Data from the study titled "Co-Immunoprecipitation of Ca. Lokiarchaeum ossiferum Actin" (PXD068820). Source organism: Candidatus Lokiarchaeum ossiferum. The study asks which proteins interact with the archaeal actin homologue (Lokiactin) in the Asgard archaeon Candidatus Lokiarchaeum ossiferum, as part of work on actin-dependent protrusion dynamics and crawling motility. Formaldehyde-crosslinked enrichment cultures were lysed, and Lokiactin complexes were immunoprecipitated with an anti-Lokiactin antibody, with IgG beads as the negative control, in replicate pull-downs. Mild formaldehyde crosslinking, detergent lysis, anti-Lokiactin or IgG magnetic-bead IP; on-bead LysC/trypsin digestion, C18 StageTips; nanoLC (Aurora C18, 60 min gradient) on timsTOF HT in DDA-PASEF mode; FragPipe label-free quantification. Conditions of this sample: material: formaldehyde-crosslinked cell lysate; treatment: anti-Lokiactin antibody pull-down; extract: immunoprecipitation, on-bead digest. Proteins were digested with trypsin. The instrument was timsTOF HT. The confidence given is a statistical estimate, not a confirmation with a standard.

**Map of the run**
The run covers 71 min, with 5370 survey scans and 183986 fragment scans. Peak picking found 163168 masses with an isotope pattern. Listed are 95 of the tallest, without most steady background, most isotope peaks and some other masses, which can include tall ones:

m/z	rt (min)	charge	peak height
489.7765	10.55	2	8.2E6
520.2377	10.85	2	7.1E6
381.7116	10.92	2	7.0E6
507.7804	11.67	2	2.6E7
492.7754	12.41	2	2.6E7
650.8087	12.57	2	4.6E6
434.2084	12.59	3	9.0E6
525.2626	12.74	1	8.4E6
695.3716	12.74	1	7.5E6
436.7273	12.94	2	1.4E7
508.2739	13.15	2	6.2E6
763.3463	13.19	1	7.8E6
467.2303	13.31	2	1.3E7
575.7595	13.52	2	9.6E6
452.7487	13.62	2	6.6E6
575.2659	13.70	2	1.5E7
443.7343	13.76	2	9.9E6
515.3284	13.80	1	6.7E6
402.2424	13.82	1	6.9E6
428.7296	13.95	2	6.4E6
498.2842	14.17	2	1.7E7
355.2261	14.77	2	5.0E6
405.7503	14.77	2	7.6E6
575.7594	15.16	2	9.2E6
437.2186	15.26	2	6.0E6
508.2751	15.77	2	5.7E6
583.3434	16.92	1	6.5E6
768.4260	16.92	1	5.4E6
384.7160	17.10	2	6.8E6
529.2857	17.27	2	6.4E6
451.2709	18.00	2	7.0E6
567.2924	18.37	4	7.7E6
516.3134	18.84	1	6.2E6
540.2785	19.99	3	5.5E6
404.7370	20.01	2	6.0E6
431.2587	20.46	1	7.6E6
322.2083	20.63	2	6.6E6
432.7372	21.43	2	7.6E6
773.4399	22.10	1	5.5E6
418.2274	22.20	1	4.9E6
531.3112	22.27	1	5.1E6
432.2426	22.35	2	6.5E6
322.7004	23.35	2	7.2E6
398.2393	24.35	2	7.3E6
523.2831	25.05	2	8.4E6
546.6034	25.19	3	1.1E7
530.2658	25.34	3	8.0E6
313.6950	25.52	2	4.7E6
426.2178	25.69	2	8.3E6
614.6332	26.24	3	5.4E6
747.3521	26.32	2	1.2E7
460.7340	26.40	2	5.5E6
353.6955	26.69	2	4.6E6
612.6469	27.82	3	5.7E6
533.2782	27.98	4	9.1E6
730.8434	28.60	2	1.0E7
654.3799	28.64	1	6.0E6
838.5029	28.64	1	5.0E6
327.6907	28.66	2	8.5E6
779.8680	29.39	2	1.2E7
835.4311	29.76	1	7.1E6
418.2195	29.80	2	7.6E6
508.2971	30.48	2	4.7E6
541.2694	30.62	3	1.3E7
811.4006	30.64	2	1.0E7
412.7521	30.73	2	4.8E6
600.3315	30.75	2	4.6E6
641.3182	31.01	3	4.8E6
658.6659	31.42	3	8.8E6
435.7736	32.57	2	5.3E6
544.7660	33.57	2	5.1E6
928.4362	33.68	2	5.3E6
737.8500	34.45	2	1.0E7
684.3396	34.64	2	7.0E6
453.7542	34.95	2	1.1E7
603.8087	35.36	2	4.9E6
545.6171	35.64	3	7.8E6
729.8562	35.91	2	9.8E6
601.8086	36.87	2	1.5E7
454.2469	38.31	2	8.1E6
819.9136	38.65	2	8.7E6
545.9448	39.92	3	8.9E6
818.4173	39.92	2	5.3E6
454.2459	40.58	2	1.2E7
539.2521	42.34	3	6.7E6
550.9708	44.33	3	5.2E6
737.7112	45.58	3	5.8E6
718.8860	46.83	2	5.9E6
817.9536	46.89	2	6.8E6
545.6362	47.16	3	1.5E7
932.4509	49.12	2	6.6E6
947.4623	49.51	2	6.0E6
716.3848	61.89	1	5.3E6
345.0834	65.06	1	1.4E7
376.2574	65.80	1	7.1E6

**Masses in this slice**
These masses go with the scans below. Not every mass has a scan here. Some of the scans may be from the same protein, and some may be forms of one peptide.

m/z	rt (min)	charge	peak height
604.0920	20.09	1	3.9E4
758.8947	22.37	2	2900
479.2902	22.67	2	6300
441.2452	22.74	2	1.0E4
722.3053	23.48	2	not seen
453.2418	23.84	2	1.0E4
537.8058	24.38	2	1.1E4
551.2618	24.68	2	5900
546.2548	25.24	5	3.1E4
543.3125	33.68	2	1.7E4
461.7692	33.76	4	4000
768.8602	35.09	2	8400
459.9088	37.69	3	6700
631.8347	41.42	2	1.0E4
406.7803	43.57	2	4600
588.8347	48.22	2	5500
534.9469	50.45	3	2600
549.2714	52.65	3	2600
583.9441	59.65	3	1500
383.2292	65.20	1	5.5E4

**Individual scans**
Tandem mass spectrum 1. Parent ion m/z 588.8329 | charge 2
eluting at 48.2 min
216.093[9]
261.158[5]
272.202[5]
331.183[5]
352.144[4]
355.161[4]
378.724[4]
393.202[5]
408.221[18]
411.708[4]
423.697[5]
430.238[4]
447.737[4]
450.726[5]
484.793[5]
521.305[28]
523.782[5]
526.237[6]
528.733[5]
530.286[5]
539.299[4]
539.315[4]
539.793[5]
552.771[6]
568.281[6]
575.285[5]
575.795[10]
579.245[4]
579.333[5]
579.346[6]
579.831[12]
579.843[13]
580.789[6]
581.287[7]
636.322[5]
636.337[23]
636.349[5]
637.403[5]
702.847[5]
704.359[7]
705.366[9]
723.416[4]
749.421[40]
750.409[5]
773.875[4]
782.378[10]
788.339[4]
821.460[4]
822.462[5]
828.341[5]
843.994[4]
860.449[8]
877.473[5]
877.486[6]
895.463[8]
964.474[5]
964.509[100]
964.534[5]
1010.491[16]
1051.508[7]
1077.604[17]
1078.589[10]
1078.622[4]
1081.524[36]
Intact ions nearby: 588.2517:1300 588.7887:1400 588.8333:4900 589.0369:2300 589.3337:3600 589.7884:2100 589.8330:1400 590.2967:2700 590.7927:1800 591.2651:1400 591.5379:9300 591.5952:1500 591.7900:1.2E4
Fragment annotation: 261.158 = y2 +NK, 408.221 = y3 +F, 521.305 = y4 +L, 636.337 = y5 +D, 749.421 = y6 +L, 877.473 = y7 +Q, 964.509 = y8 +S, 1077.604 = y9 +L, 539.299 = y9++, 860.449 = y7-NH3, 430.238 = y7-H2O++, 530.286 = y9-H2O++, 272.202 = a3, 579.831 = prec-H2O++
Best candidate: VLSQLDLFNK
Posterior probability: 99%
From: Iron-containing alcohol dehydrogenase (NEF87_003376, A0ABY6HUK6)

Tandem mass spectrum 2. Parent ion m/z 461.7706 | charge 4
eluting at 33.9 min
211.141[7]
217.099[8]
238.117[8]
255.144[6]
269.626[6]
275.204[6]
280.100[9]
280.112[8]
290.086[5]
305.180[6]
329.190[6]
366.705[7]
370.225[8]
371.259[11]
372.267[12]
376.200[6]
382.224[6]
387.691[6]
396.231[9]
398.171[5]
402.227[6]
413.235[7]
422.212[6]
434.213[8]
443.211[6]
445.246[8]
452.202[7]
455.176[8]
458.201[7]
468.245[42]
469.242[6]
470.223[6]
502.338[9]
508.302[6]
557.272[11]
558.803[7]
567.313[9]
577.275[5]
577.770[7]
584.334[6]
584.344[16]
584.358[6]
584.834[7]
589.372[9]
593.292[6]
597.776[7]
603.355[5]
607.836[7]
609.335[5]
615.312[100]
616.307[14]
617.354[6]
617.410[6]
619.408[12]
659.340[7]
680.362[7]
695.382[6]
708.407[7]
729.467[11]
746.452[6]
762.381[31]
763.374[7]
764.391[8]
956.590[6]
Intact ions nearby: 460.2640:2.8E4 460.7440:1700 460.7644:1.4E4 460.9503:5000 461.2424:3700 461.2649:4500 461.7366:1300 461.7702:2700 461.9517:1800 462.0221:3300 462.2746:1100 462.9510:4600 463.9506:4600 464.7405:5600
Fragment annotation: 275.204 = y2 +KK, 502.338 = y4 +NI, 729.467 = y6 +VQ, 956.590 = y8 +LN, 211.141 = b2 +PL, 413.235 = b4 +TT, 396.231 = b7++ +IHQ, 607.836 = b11++, 371.259 = y3-NH3
Best candidate: PLTTIHQPLNVQNIKK
Posterior probability: 25%
From: Uncharacterized protein (NEF87_002509, A0ABY6HRU5), if the peptide is right

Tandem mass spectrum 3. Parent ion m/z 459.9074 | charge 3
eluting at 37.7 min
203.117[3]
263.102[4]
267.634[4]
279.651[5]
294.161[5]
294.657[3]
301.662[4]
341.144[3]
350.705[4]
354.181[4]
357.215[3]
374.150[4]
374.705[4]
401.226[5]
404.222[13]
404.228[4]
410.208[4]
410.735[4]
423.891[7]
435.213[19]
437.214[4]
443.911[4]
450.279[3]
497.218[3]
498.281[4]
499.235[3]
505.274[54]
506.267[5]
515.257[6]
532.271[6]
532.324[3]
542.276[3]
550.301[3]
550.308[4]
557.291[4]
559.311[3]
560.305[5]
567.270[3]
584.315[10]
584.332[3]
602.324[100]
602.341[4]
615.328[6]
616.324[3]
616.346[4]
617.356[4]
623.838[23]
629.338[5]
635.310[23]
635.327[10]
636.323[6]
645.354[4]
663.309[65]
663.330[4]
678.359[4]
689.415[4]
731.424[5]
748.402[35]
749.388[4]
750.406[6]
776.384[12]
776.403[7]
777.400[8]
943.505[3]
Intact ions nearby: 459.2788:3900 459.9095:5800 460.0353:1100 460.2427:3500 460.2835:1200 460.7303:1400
Fragment annotation: 404.222 = y3 +QTR, 505.274 = y4 +T, 602.324 = y5 +P, 301.662 = y5++, 943.505 = y8 +PML, 550.308 = y9++ +R, 623.838 = y10++ +F, 435.213 = b3 +MFR, 532.271 = b4 +P, 663.309 = b5 +M, 776.403 = b6 +L, 584.315 = y5-H2O, 615.328 = y10-NH3++, 635.310 = a5, 748.402 = a6, 401.226 = internal-FRP, 498.281 = internal-RPML
Best candidate: MFRPMLPTQTR
Posterior probability: 99%
From: Isoleucine--tRNA ligase (NEF87_004628, A0ABY6HXU0)

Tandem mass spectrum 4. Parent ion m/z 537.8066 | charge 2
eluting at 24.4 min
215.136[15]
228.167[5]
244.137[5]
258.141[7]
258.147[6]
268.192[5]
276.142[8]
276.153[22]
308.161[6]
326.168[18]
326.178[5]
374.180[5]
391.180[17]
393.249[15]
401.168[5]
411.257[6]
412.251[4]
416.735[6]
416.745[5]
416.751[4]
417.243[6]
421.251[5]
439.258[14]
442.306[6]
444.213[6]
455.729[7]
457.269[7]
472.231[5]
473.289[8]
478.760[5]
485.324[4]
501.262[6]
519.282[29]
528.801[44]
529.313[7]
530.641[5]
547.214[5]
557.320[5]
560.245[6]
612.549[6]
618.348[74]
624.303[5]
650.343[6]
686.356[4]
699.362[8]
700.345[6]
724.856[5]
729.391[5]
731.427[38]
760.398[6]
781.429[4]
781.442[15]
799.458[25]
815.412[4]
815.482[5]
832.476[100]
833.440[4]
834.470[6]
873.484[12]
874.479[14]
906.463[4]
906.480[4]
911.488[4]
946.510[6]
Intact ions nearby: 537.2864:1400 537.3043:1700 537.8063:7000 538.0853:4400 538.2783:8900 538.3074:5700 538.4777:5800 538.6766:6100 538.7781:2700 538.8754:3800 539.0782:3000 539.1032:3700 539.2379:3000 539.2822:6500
Fragment annotation: 276.153 = y2 +EK, 391.180 = y3 +D, 519.282 = y4 +K, 618.348 = y5 +V, 731.427 = y6 +I, 832.476 = y7 +T, 416.745 = y7++, 473.289 = y8++ +L, 457.269 = b4, 799.458 = b7 +VKD, 258.147 = y2-H2O, 501.262 = y4-H2O, 326.168 = b3-H2O, 439.258 = b4-H2O, 781.442 = b7-H2O, 911.488 = b8-NH3, 215.136 = a2, 528.801 = prec-H2O++, 442.306 = internal-TIVK
Best candidate: ELTIVKDEK
Posterior probability: 99%
From: Isoleucine--tRNA ligase (NEF87_004628, A0ABY6HXU0)

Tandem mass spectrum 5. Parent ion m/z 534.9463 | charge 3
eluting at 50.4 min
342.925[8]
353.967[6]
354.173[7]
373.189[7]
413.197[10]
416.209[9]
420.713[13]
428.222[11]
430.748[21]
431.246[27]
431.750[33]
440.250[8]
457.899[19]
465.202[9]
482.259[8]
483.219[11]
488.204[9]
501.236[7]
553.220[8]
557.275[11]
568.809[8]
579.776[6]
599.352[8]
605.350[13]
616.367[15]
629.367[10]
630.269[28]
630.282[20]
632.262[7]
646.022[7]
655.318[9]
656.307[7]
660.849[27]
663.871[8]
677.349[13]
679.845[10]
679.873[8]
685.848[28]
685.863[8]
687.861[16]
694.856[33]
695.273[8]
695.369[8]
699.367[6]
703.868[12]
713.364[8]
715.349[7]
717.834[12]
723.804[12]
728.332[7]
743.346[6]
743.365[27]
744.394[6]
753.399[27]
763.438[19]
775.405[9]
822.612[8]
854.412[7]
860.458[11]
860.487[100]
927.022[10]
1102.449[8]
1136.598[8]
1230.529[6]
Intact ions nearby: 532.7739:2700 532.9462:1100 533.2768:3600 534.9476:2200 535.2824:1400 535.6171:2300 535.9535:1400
Fragment annotation: 616.367 = y5, 763.438 = y6 +F, 860.487 = y7 +P, 430.748 = y7++, 744.394 = y12++, 501.236 = b4, 630.269 = b5 +E, 743.365 = b6 +I, 420.713 = b7++ +P, 599.352 = y5-NH3, 354.173 = b3-H2O, 483.219 = b4-H2O, 373.189 = internal-PFQ
Best candidate: DQKEEIPFQDLIK
Posterior probability: 99%
From: Isoleucine--tRNA ligase (NEF87_004628, A0ABY6HXU0)

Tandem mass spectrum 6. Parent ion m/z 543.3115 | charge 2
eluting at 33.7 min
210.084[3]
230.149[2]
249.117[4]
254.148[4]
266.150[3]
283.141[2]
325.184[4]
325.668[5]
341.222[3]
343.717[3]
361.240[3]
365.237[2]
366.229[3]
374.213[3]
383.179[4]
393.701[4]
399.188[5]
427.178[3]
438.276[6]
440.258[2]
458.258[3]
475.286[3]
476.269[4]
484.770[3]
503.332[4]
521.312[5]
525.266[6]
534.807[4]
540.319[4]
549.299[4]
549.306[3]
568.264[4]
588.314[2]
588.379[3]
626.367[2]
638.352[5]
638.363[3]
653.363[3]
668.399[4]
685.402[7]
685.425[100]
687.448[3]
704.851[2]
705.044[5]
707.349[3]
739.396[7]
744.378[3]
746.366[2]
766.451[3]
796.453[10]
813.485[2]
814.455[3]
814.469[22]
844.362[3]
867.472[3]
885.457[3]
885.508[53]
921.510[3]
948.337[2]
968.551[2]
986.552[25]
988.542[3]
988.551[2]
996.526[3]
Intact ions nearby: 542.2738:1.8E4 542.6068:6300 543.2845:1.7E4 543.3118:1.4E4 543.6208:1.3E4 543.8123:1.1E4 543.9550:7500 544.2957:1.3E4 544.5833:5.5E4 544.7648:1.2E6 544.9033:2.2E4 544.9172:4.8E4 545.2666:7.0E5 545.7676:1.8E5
Fragment annotation: 361.240 = y3 +LTK, 475.286 = y4 +N, 588.379 = y5 +L, 685.425 = y6 +P, 814.469 = y7 +E, 885.508 = y8 +A, 986.552 = y9 +T, 230.149 = y2-H2O, 458.258 = y4-NH3, 668.399 = y6-NH3, 796.453 = y7-H2O, 968.551 = y9-H2O, 484.770 = y9-H2O++, 254.148 = b3-H2O, 921.510 = b9-H2O, 534.807 = prec-NH3++, 325.184 = internal-PLN, 341.222 = internal-LNL, 399.188 = internal-TAEP
Best candidate: VTAEPLNLTK
Posterior probability: 99%
From: Isoleucine--tRNA ligase (NEF87_004628, A0ABY6HXU0)

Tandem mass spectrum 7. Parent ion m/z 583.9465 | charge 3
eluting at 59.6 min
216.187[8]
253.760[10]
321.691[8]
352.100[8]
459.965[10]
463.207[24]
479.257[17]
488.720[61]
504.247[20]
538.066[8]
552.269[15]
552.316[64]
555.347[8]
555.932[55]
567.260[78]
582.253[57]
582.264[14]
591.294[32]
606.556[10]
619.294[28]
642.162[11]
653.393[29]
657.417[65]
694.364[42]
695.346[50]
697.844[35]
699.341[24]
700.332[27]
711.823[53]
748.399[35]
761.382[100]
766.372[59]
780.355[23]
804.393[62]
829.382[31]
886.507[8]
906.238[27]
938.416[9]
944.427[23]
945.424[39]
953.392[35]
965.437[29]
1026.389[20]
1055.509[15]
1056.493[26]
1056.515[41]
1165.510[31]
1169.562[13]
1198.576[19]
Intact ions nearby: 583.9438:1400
Fragment annotation: 552.269 = y4, 699.341 = y5 +F, 1055.509 = y8 +INE, 582.253 = b5, 695.346 = b6 +I, 1198.576 = b10, 463.207 = y7-NH3++
Best candidate: DLTDHIINEFFEEK
Posterior probability: 90%
From: Uncharacterized protein (NEF87_002509, A0ABY6HRU5)

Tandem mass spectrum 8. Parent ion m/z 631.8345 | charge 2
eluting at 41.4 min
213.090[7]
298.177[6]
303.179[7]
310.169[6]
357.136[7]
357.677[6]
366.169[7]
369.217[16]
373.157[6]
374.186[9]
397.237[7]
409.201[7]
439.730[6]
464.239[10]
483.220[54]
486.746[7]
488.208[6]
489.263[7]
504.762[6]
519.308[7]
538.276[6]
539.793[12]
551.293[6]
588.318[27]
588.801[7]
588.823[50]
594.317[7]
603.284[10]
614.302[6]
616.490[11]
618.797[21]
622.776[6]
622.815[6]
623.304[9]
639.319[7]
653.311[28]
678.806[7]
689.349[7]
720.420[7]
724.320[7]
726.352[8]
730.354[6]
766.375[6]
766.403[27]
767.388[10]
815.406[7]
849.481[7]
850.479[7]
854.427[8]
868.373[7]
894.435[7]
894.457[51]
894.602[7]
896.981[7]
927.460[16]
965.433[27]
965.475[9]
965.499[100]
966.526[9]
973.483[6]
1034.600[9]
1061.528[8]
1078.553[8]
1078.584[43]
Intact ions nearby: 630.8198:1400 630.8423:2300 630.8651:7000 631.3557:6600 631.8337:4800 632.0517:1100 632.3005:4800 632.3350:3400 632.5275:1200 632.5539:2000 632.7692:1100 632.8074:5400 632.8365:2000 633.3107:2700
Fragment annotation: 653.311 = y5, 766.403 = y6 +L, 894.457 = y7 +Q, 965.499 = y8 +A, 1078.584 = y9 +I, 539.793 = y9++, 588.318 = y10++ +P, 298.177 = b3 +SPI, 369.217 = b4 +A, 854.427 = b8
Best candidate: SPIAQLDEVYK
Posterior probability: 99%
From: Vitamin B12 import ATP-binding protein BtuD (NEF87_004693, A0ABY6HYE2)

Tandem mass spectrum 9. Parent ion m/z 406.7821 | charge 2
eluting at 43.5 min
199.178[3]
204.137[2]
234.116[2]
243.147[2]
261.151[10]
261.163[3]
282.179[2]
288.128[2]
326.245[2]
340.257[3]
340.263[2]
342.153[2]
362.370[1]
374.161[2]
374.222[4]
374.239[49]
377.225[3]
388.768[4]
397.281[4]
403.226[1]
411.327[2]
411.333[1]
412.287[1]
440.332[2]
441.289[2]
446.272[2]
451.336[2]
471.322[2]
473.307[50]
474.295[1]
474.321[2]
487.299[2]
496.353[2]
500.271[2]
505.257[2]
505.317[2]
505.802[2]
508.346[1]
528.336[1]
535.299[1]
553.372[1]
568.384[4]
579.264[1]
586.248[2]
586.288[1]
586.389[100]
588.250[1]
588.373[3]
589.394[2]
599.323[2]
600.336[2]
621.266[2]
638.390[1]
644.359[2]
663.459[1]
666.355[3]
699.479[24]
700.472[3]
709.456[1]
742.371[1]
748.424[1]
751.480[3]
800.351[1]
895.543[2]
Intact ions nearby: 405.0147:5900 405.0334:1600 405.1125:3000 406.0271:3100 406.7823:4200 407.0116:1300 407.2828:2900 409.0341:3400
Fragment annotation: 204.137 = y2 +GK, 261.151 = y3 +G, 374.239 = y4 +I, 473.307 = y5 +V, 586.389 = y6 +I, 699.479 = y7 +L, 340.257 = b3 +LLI, 199.178 = a2, 326.245 = internal-LIV
Best candidate: LLIVIGGK
Posterior probability: 99%
From: Iron-containing alcohol dehydrogenase (NEF87_003376, A0ABY6HUK6)

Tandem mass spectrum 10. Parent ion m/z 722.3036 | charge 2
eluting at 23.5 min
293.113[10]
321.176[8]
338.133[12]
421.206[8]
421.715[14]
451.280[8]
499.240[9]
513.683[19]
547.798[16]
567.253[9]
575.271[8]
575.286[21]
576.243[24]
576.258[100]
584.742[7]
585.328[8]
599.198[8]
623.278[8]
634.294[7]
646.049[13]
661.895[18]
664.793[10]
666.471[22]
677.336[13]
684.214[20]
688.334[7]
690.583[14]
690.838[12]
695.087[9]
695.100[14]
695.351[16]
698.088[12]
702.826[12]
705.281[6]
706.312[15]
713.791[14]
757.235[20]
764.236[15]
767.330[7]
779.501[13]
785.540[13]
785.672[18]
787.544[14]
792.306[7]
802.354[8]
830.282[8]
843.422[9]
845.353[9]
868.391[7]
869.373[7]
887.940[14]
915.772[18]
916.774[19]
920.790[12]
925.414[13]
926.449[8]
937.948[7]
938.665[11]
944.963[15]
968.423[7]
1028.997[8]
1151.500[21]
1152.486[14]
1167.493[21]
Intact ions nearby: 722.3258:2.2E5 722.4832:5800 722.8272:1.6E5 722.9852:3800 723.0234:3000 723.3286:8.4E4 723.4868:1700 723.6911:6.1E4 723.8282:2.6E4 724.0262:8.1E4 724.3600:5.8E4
Fragment annotation: 767.330 = y6, 868.391 = y7 +T, 925.414 = y8 +G, 1151.500 = y10 +PE, 576.258 = y10++, 293.113 = b2 +YE, 792.306 = b7, 634.294 = y5-H2O, 567.253 = y10-H2O++, 713.791 = prec-NH3++
Best candidate: YEPEGTDYENAR
Posterior probability: 90%
From: Iron-containing alcohol dehydrogenase (NEF87_003376, A0ABY6HUK6)

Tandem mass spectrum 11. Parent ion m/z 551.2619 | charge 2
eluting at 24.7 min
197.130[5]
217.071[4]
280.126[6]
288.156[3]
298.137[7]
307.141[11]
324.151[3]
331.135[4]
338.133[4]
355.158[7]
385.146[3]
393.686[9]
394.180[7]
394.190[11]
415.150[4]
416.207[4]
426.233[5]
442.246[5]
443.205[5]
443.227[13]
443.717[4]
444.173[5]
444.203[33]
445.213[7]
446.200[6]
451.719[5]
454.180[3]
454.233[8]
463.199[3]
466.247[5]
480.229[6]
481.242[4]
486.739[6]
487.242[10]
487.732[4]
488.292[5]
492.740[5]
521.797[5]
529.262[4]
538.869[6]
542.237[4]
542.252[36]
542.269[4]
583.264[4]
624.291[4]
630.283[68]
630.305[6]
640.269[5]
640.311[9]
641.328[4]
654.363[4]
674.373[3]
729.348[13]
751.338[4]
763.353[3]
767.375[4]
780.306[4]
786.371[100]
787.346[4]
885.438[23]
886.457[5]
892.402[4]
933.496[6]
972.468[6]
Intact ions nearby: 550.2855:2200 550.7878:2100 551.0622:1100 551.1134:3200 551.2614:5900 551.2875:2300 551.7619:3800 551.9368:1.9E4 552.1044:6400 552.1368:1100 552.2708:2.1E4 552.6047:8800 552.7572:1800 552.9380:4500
Fragment annotation: 307.141 = y2 +C(+57.02)K, 444.203 = y3 +H, 630.283 = y4 +W, 729.348 = y5 +V, 786.371 = y6 +G, 393.686 = y6++, 885.438 = y7 +V, 443.227 = y7++, 972.468 = y8 +S, 486.739 = y8++, 298.137 = b3-H2O, 355.158 = b4-H2O, 454.233 = b5-H2O, 640.311 = b6-H2O, 288.156 = a3, 542.252 = prec-H2O++, 442.246 = internal-VGVW
Best candidate: ESVGVWHC(+57.02)K
Posterior probability: 99%
From: Large ribosomal subunit protein eL43 (rpl37ae, A0ABY6HSC6)

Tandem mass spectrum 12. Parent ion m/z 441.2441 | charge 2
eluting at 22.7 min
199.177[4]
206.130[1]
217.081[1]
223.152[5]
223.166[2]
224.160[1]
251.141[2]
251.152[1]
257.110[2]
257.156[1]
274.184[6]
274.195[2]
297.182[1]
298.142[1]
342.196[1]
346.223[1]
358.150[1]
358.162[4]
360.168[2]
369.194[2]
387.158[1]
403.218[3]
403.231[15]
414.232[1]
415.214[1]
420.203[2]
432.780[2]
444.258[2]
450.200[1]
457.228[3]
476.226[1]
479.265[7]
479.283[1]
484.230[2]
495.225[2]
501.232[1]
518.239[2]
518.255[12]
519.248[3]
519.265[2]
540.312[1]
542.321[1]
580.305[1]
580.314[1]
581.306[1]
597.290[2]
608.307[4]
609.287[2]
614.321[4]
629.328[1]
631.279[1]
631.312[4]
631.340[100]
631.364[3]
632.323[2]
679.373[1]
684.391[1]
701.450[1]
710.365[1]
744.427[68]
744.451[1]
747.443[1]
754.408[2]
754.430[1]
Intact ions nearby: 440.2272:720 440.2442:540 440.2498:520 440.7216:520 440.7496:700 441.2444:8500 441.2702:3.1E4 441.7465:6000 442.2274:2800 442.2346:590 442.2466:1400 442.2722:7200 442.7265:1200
Fragment annotation: 274.184 = y2 +VR, 403.231 = y3 +E, 518.255 = y4 +D, 631.340 = y5 +I, 744.427 = y6 +I, 251.152 = b2 +HI, 479.265 = b4 +ID, 608.307 = b5 +E, 257.156 = y2-NH3, 501.232 = y4-NH3, 614.321 = y5-NH3, 346.223 = b3-H2O, 223.152 = a2, 580.314 = a5, 358.162 = internal-IDE, 457.228 = internal-IDEV
Best candidate: HIIDEVR
Posterior probability: 99%
From: Isoleucine--tRNA ligase (NEF87_004628, A0ABY6HXU0)

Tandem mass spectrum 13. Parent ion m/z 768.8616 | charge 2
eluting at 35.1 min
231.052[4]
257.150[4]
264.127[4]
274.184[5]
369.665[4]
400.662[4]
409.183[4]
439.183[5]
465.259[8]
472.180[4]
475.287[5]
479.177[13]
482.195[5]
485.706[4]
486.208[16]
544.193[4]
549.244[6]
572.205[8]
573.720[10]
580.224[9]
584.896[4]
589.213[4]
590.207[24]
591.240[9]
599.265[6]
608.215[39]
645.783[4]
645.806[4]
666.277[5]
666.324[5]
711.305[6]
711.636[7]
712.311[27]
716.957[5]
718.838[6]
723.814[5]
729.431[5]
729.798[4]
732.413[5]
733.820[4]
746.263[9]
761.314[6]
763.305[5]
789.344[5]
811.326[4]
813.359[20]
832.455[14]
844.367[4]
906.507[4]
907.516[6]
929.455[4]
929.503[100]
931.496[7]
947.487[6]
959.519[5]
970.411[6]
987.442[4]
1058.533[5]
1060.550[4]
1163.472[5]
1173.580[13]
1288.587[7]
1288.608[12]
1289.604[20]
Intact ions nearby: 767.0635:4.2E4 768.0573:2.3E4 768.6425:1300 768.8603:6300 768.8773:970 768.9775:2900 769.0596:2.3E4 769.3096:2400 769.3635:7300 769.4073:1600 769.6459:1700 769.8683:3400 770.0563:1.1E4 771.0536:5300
Fragment annotation: 274.184 = y2 +VR, 832.455 = y7, 929.503 = y8 +P, 465.259 = y8++, 1058.533 = y9 +E, 1173.580 = y10 +D, 1288.608 = y11 +D, 479.177 = b4, 608.215 = b5 +E, 590.207 = b5-H2O, 580.224 = a5
Best candidate: TFDDEPTTENIVR
Posterior probability: 99%
From: Uncharacterized protein (NEF87_004038, A0ABY6HW53)

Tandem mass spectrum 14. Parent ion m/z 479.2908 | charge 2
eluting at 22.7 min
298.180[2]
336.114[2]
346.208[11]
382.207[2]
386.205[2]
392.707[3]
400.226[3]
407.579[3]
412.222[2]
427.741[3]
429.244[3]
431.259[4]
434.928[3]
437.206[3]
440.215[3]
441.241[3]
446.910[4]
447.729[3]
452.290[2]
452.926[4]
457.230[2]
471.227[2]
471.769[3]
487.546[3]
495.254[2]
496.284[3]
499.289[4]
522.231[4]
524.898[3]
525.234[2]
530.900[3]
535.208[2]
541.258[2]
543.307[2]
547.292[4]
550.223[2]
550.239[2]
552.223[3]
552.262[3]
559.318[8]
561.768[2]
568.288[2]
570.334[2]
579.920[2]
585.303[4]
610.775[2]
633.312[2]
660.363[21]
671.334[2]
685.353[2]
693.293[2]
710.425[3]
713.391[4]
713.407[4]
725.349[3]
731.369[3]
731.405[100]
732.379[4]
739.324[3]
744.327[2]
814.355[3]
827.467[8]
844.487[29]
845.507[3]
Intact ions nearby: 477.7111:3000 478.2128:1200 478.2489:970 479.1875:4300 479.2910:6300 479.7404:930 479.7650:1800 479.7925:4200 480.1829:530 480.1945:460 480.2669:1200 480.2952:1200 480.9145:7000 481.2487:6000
Fragment annotation: 346.208 = y3 +AQK, 559.318 = y5 +NV, 660.363 = y6 +T, 731.405 = y7 +A, 844.487 = y8 +I, 713.391 = y7-H2O, 827.467 = y8-NH3, 386.205 = internal-ATNV
Best candidate: IIATNVAQK
Posterior probability: 99%
From: Roadblock/LAMTOR2 domain-containing protein (NEF87_004358, A0ABY6HX22)

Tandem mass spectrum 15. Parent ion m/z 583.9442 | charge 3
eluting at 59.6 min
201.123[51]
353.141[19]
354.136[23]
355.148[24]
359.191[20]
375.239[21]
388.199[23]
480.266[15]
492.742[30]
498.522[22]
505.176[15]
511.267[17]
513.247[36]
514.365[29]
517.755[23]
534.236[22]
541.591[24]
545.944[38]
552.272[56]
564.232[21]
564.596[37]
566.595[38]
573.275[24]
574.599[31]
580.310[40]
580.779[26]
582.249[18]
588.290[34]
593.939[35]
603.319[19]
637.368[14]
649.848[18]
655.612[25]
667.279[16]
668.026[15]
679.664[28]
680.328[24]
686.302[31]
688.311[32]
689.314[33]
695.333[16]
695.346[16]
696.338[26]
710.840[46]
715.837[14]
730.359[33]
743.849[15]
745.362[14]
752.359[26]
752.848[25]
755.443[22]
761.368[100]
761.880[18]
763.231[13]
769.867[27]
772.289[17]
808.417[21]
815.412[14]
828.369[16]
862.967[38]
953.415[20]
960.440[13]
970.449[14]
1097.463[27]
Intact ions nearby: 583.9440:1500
The same precursor as scan 7 and at about the same time. The peaks in common include scan 7's b5, b6 and y4.
Fragment annotation: 552.272 = y4, 828.369 = y6 +EF, 710.840 = y11++, 761.368 = y12++ +T, 582.249 = b5, 695.333 = b6 +I, 808.417 = b7 +I, 752.359 = y12-H2O++, 752.848 = y12-NH3++, 564.232 = b5-H2O, 201.123 = a2, 354.136 = internal-TDH
Best candidate: DLTDHIINEFFEEK
Posterior probability: 98%
From: Uncharacterized protein (NEF87_002509, A0ABY6HRU5)

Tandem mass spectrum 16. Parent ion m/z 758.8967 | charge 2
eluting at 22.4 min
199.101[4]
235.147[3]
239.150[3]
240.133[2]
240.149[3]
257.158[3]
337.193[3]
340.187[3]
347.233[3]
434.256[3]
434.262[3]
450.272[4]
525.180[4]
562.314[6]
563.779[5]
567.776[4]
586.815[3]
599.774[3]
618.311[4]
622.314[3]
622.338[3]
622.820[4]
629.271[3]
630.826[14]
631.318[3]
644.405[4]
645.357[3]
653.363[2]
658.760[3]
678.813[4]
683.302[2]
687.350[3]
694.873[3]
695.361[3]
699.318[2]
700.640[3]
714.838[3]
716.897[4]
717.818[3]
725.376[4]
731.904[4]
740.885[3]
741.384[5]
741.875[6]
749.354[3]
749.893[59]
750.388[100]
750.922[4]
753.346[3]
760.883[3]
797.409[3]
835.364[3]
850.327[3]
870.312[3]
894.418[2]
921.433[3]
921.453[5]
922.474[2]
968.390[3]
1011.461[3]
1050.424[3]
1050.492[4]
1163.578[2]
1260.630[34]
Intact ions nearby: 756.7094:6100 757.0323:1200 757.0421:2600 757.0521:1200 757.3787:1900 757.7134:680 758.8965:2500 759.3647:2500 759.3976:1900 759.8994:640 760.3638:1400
Fragment annotation: 347.233 = y3 +ISK, 434.262 = y4 +S, 562.314 = y5 +Q, 921.453 = y8 +ETE, 1050.492 = y9 +E, 1163.578 = y10 +I, 1260.630 = y11 +P, 630.826 = y11++, 694.873 = y12++ +K, 257.158 = b2 +QK, 725.376 = b6, 622.314 = y11-NH3++, 239.150 = b2-H2O, 240.133 = b2-NH3, 337.193 = b3-NH3, 450.272 = b4-NH3, 749.893 = prec-H2O++, 750.388 = prec-NH3++, 340.187 = internal-PIE, 699.318 = internal-PIEETE, 622.820 = y11-NH3++ 13C
Best candidate: QKPIEETEQSISK
Posterior probability: 99%
From: DUF362 domain-containing protein (NEF87_004560, A0ABY6HXY1)

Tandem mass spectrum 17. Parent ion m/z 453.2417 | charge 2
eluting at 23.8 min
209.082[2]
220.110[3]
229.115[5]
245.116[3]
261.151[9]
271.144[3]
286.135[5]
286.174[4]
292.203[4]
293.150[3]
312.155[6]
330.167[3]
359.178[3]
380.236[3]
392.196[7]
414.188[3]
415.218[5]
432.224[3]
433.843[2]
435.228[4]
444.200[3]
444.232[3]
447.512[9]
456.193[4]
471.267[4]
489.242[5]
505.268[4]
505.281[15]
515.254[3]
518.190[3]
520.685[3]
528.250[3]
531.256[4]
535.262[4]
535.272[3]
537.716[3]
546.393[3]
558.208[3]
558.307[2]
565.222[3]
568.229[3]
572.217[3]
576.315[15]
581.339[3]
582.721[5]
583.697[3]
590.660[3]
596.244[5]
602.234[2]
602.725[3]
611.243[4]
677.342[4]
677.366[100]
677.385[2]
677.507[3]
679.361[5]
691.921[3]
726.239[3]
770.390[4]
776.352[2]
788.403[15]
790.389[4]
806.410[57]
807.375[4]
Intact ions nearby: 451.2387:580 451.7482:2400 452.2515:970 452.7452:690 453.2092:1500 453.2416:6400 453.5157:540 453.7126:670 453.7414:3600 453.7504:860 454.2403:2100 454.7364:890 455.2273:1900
Fragment annotation: 261.151 = y2 +NK, 392.196 = y3 +M, 505.281 = y4 +L, 576.315 = y5 +A, 677.366 = y6 +T, 806.410 = y7 +E, 229.115 = b2 +VE, 330.167 = b3 +T, 788.403 = y7-H2O, 312.155 = b3-H2O, 444.232 = prec-H2O++, 286.174 = internal-TAL, 359.178 = internal-LMN, 415.218 = internal-ETAL
Best candidate: VETALMNK
Posterior probability: 99%
From: Uncharacterized protein (NEF87_004038, A0ABY6HW53)

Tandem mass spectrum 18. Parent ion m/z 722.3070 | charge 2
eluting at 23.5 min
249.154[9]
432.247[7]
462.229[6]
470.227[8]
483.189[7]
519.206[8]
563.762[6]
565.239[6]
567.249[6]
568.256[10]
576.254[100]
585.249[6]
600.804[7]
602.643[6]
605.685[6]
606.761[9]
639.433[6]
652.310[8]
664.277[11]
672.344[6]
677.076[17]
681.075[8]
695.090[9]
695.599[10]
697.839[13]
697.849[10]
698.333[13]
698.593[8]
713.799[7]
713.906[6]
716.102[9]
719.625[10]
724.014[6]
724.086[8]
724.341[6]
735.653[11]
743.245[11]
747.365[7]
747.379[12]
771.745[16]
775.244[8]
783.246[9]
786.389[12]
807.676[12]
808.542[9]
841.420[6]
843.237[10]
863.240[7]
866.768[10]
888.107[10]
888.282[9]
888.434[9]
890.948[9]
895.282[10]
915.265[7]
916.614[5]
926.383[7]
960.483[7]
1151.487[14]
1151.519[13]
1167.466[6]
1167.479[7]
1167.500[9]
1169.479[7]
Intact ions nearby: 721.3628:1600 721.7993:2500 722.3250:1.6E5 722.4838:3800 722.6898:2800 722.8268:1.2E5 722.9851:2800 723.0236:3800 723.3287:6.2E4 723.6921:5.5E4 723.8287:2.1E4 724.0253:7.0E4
Fragment annotation: 652.310 = y5, 1151.487 = y10, 576.254 = y10++, 519.206 = b4, 567.249 = y10-H2O++, 713.799 = prec-NH3++
Best candidate: YEPEGTDYENAR
Posterior probability: 90%
From: Iron-containing alcohol dehydrogenase (NEF87_003376, A0ABY6HUK6)

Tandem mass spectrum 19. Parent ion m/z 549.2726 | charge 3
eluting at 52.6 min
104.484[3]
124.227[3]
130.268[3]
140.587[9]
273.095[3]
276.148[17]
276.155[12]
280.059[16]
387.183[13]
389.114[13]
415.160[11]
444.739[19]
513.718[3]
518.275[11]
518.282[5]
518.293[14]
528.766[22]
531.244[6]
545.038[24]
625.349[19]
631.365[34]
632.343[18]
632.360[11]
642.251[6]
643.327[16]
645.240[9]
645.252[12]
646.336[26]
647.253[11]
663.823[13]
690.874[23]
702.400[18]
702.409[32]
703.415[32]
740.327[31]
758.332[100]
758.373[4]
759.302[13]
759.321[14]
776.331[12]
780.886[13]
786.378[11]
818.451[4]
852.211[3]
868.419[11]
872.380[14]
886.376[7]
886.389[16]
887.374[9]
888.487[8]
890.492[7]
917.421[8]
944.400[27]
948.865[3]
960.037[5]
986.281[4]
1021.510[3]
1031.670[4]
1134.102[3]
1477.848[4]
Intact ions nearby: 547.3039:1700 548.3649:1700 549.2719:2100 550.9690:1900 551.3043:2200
Fragment annotation: 276.155 = y2 +EK, 518.282 = y4 +IE, 631.365 = y5 +I, 702.400 = y6 +A, 888.487 = y7 +W, 444.739 = y7++, 645.252 = b5, 758.332 = b6 +L, 944.400 = b7 +W, 387.183 = y3-H2O, 740.327 = b6-H2O
Best candidate: EERDDLWAIIEEK
Posterior probability: 99%
From: Uncharacterized protein (NEF87_004038, A0ABY6HW53)

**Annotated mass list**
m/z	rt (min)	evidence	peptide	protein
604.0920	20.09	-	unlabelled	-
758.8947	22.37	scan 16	QKPIEETEQSISK	DUF362 domain-containing protein (A0ABY6HXY1)
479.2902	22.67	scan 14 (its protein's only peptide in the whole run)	IIATNVAQK	Roadblock/LAMTOR2 domain-containing protein (A0ABY6HX22) (rests on one peptide)
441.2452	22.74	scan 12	HIIDEVR	Isoleucine--tRNA ligase (A0ABY6HXU0)
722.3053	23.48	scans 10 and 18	YEPEGTDYENAR	Iron-containing alcohol dehydrogenase (A0ABY6HUK6)
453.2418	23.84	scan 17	VETALMNK	Uncharacterized protein (A0ABY6HW53)
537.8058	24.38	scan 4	ELTIVKDEK	Isoleucine--tRNA ligase (A0ABY6HXU0)
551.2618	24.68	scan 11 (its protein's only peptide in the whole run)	ESVGVWHC(+57.02)K	rpl37ae (rests on one peptide)
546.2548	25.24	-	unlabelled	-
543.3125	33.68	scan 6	VTAEPLNLTK	Isoleucine--tRNA ligase (A0ABY6HXU0)
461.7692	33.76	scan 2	PLTTIHQPLNVQNIKK (only a guess)	Uncharacterized protein (A0ABY6HRU5), if the peptide is right
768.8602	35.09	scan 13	TFDDEPTTENIVR	Uncharacterized protein (A0ABY6HW53)
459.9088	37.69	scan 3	MFRPMLPTQTR	Isoleucine--tRNA ligase (A0ABY6HXU0)
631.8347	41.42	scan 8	SPIAQLDEVYK	Vitamin B12 import ATP-binding protein BtuD (A0ABY6HYE2)
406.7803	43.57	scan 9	LLIVIGGK	Iron-containing alcohol dehydrogenase (A0ABY6HUK6)
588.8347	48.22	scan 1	VLSQLDLFNK	Iron-containing alcohol dehydrogenase (A0ABY6HUK6)
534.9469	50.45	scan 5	DQKEEIPFQDLIK	Isoleucine--tRNA ligase (A0ABY6HXU0)
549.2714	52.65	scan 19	EERDDLWAIIEEK	Uncharacterized protein (A0ABY6HW53)
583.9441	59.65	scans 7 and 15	DLTDHIINEFFEEK	Uncharacterized protein (A0ABY6HRU5)
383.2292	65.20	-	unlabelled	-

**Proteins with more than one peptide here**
- Scans 1, 9, 10 and 18: 3 peptides of Iron-containing alcohol dehydrogenase (NEF87_003376, A0ABY6HUK6). These scans cover residues 106-113 and 379-400 of its 461 residues.
- Scans 3, 4, 5, 6 and 12: 5 peptides of Isoleucine--tRNA ligase (NEF87_004628, A0ABY6HXU0). These scans cover residues 840-850, 879-885, 908-920, 927-935 and 1014-1023 of its 1087 residues.
- Scans 13, 17 and 19: 3 peptides of Uncharacterized protein (NEF87_004038, A0ABY6HW53). These scans cover residues 26-33, 118-130 and 216-228 of its 279 residues.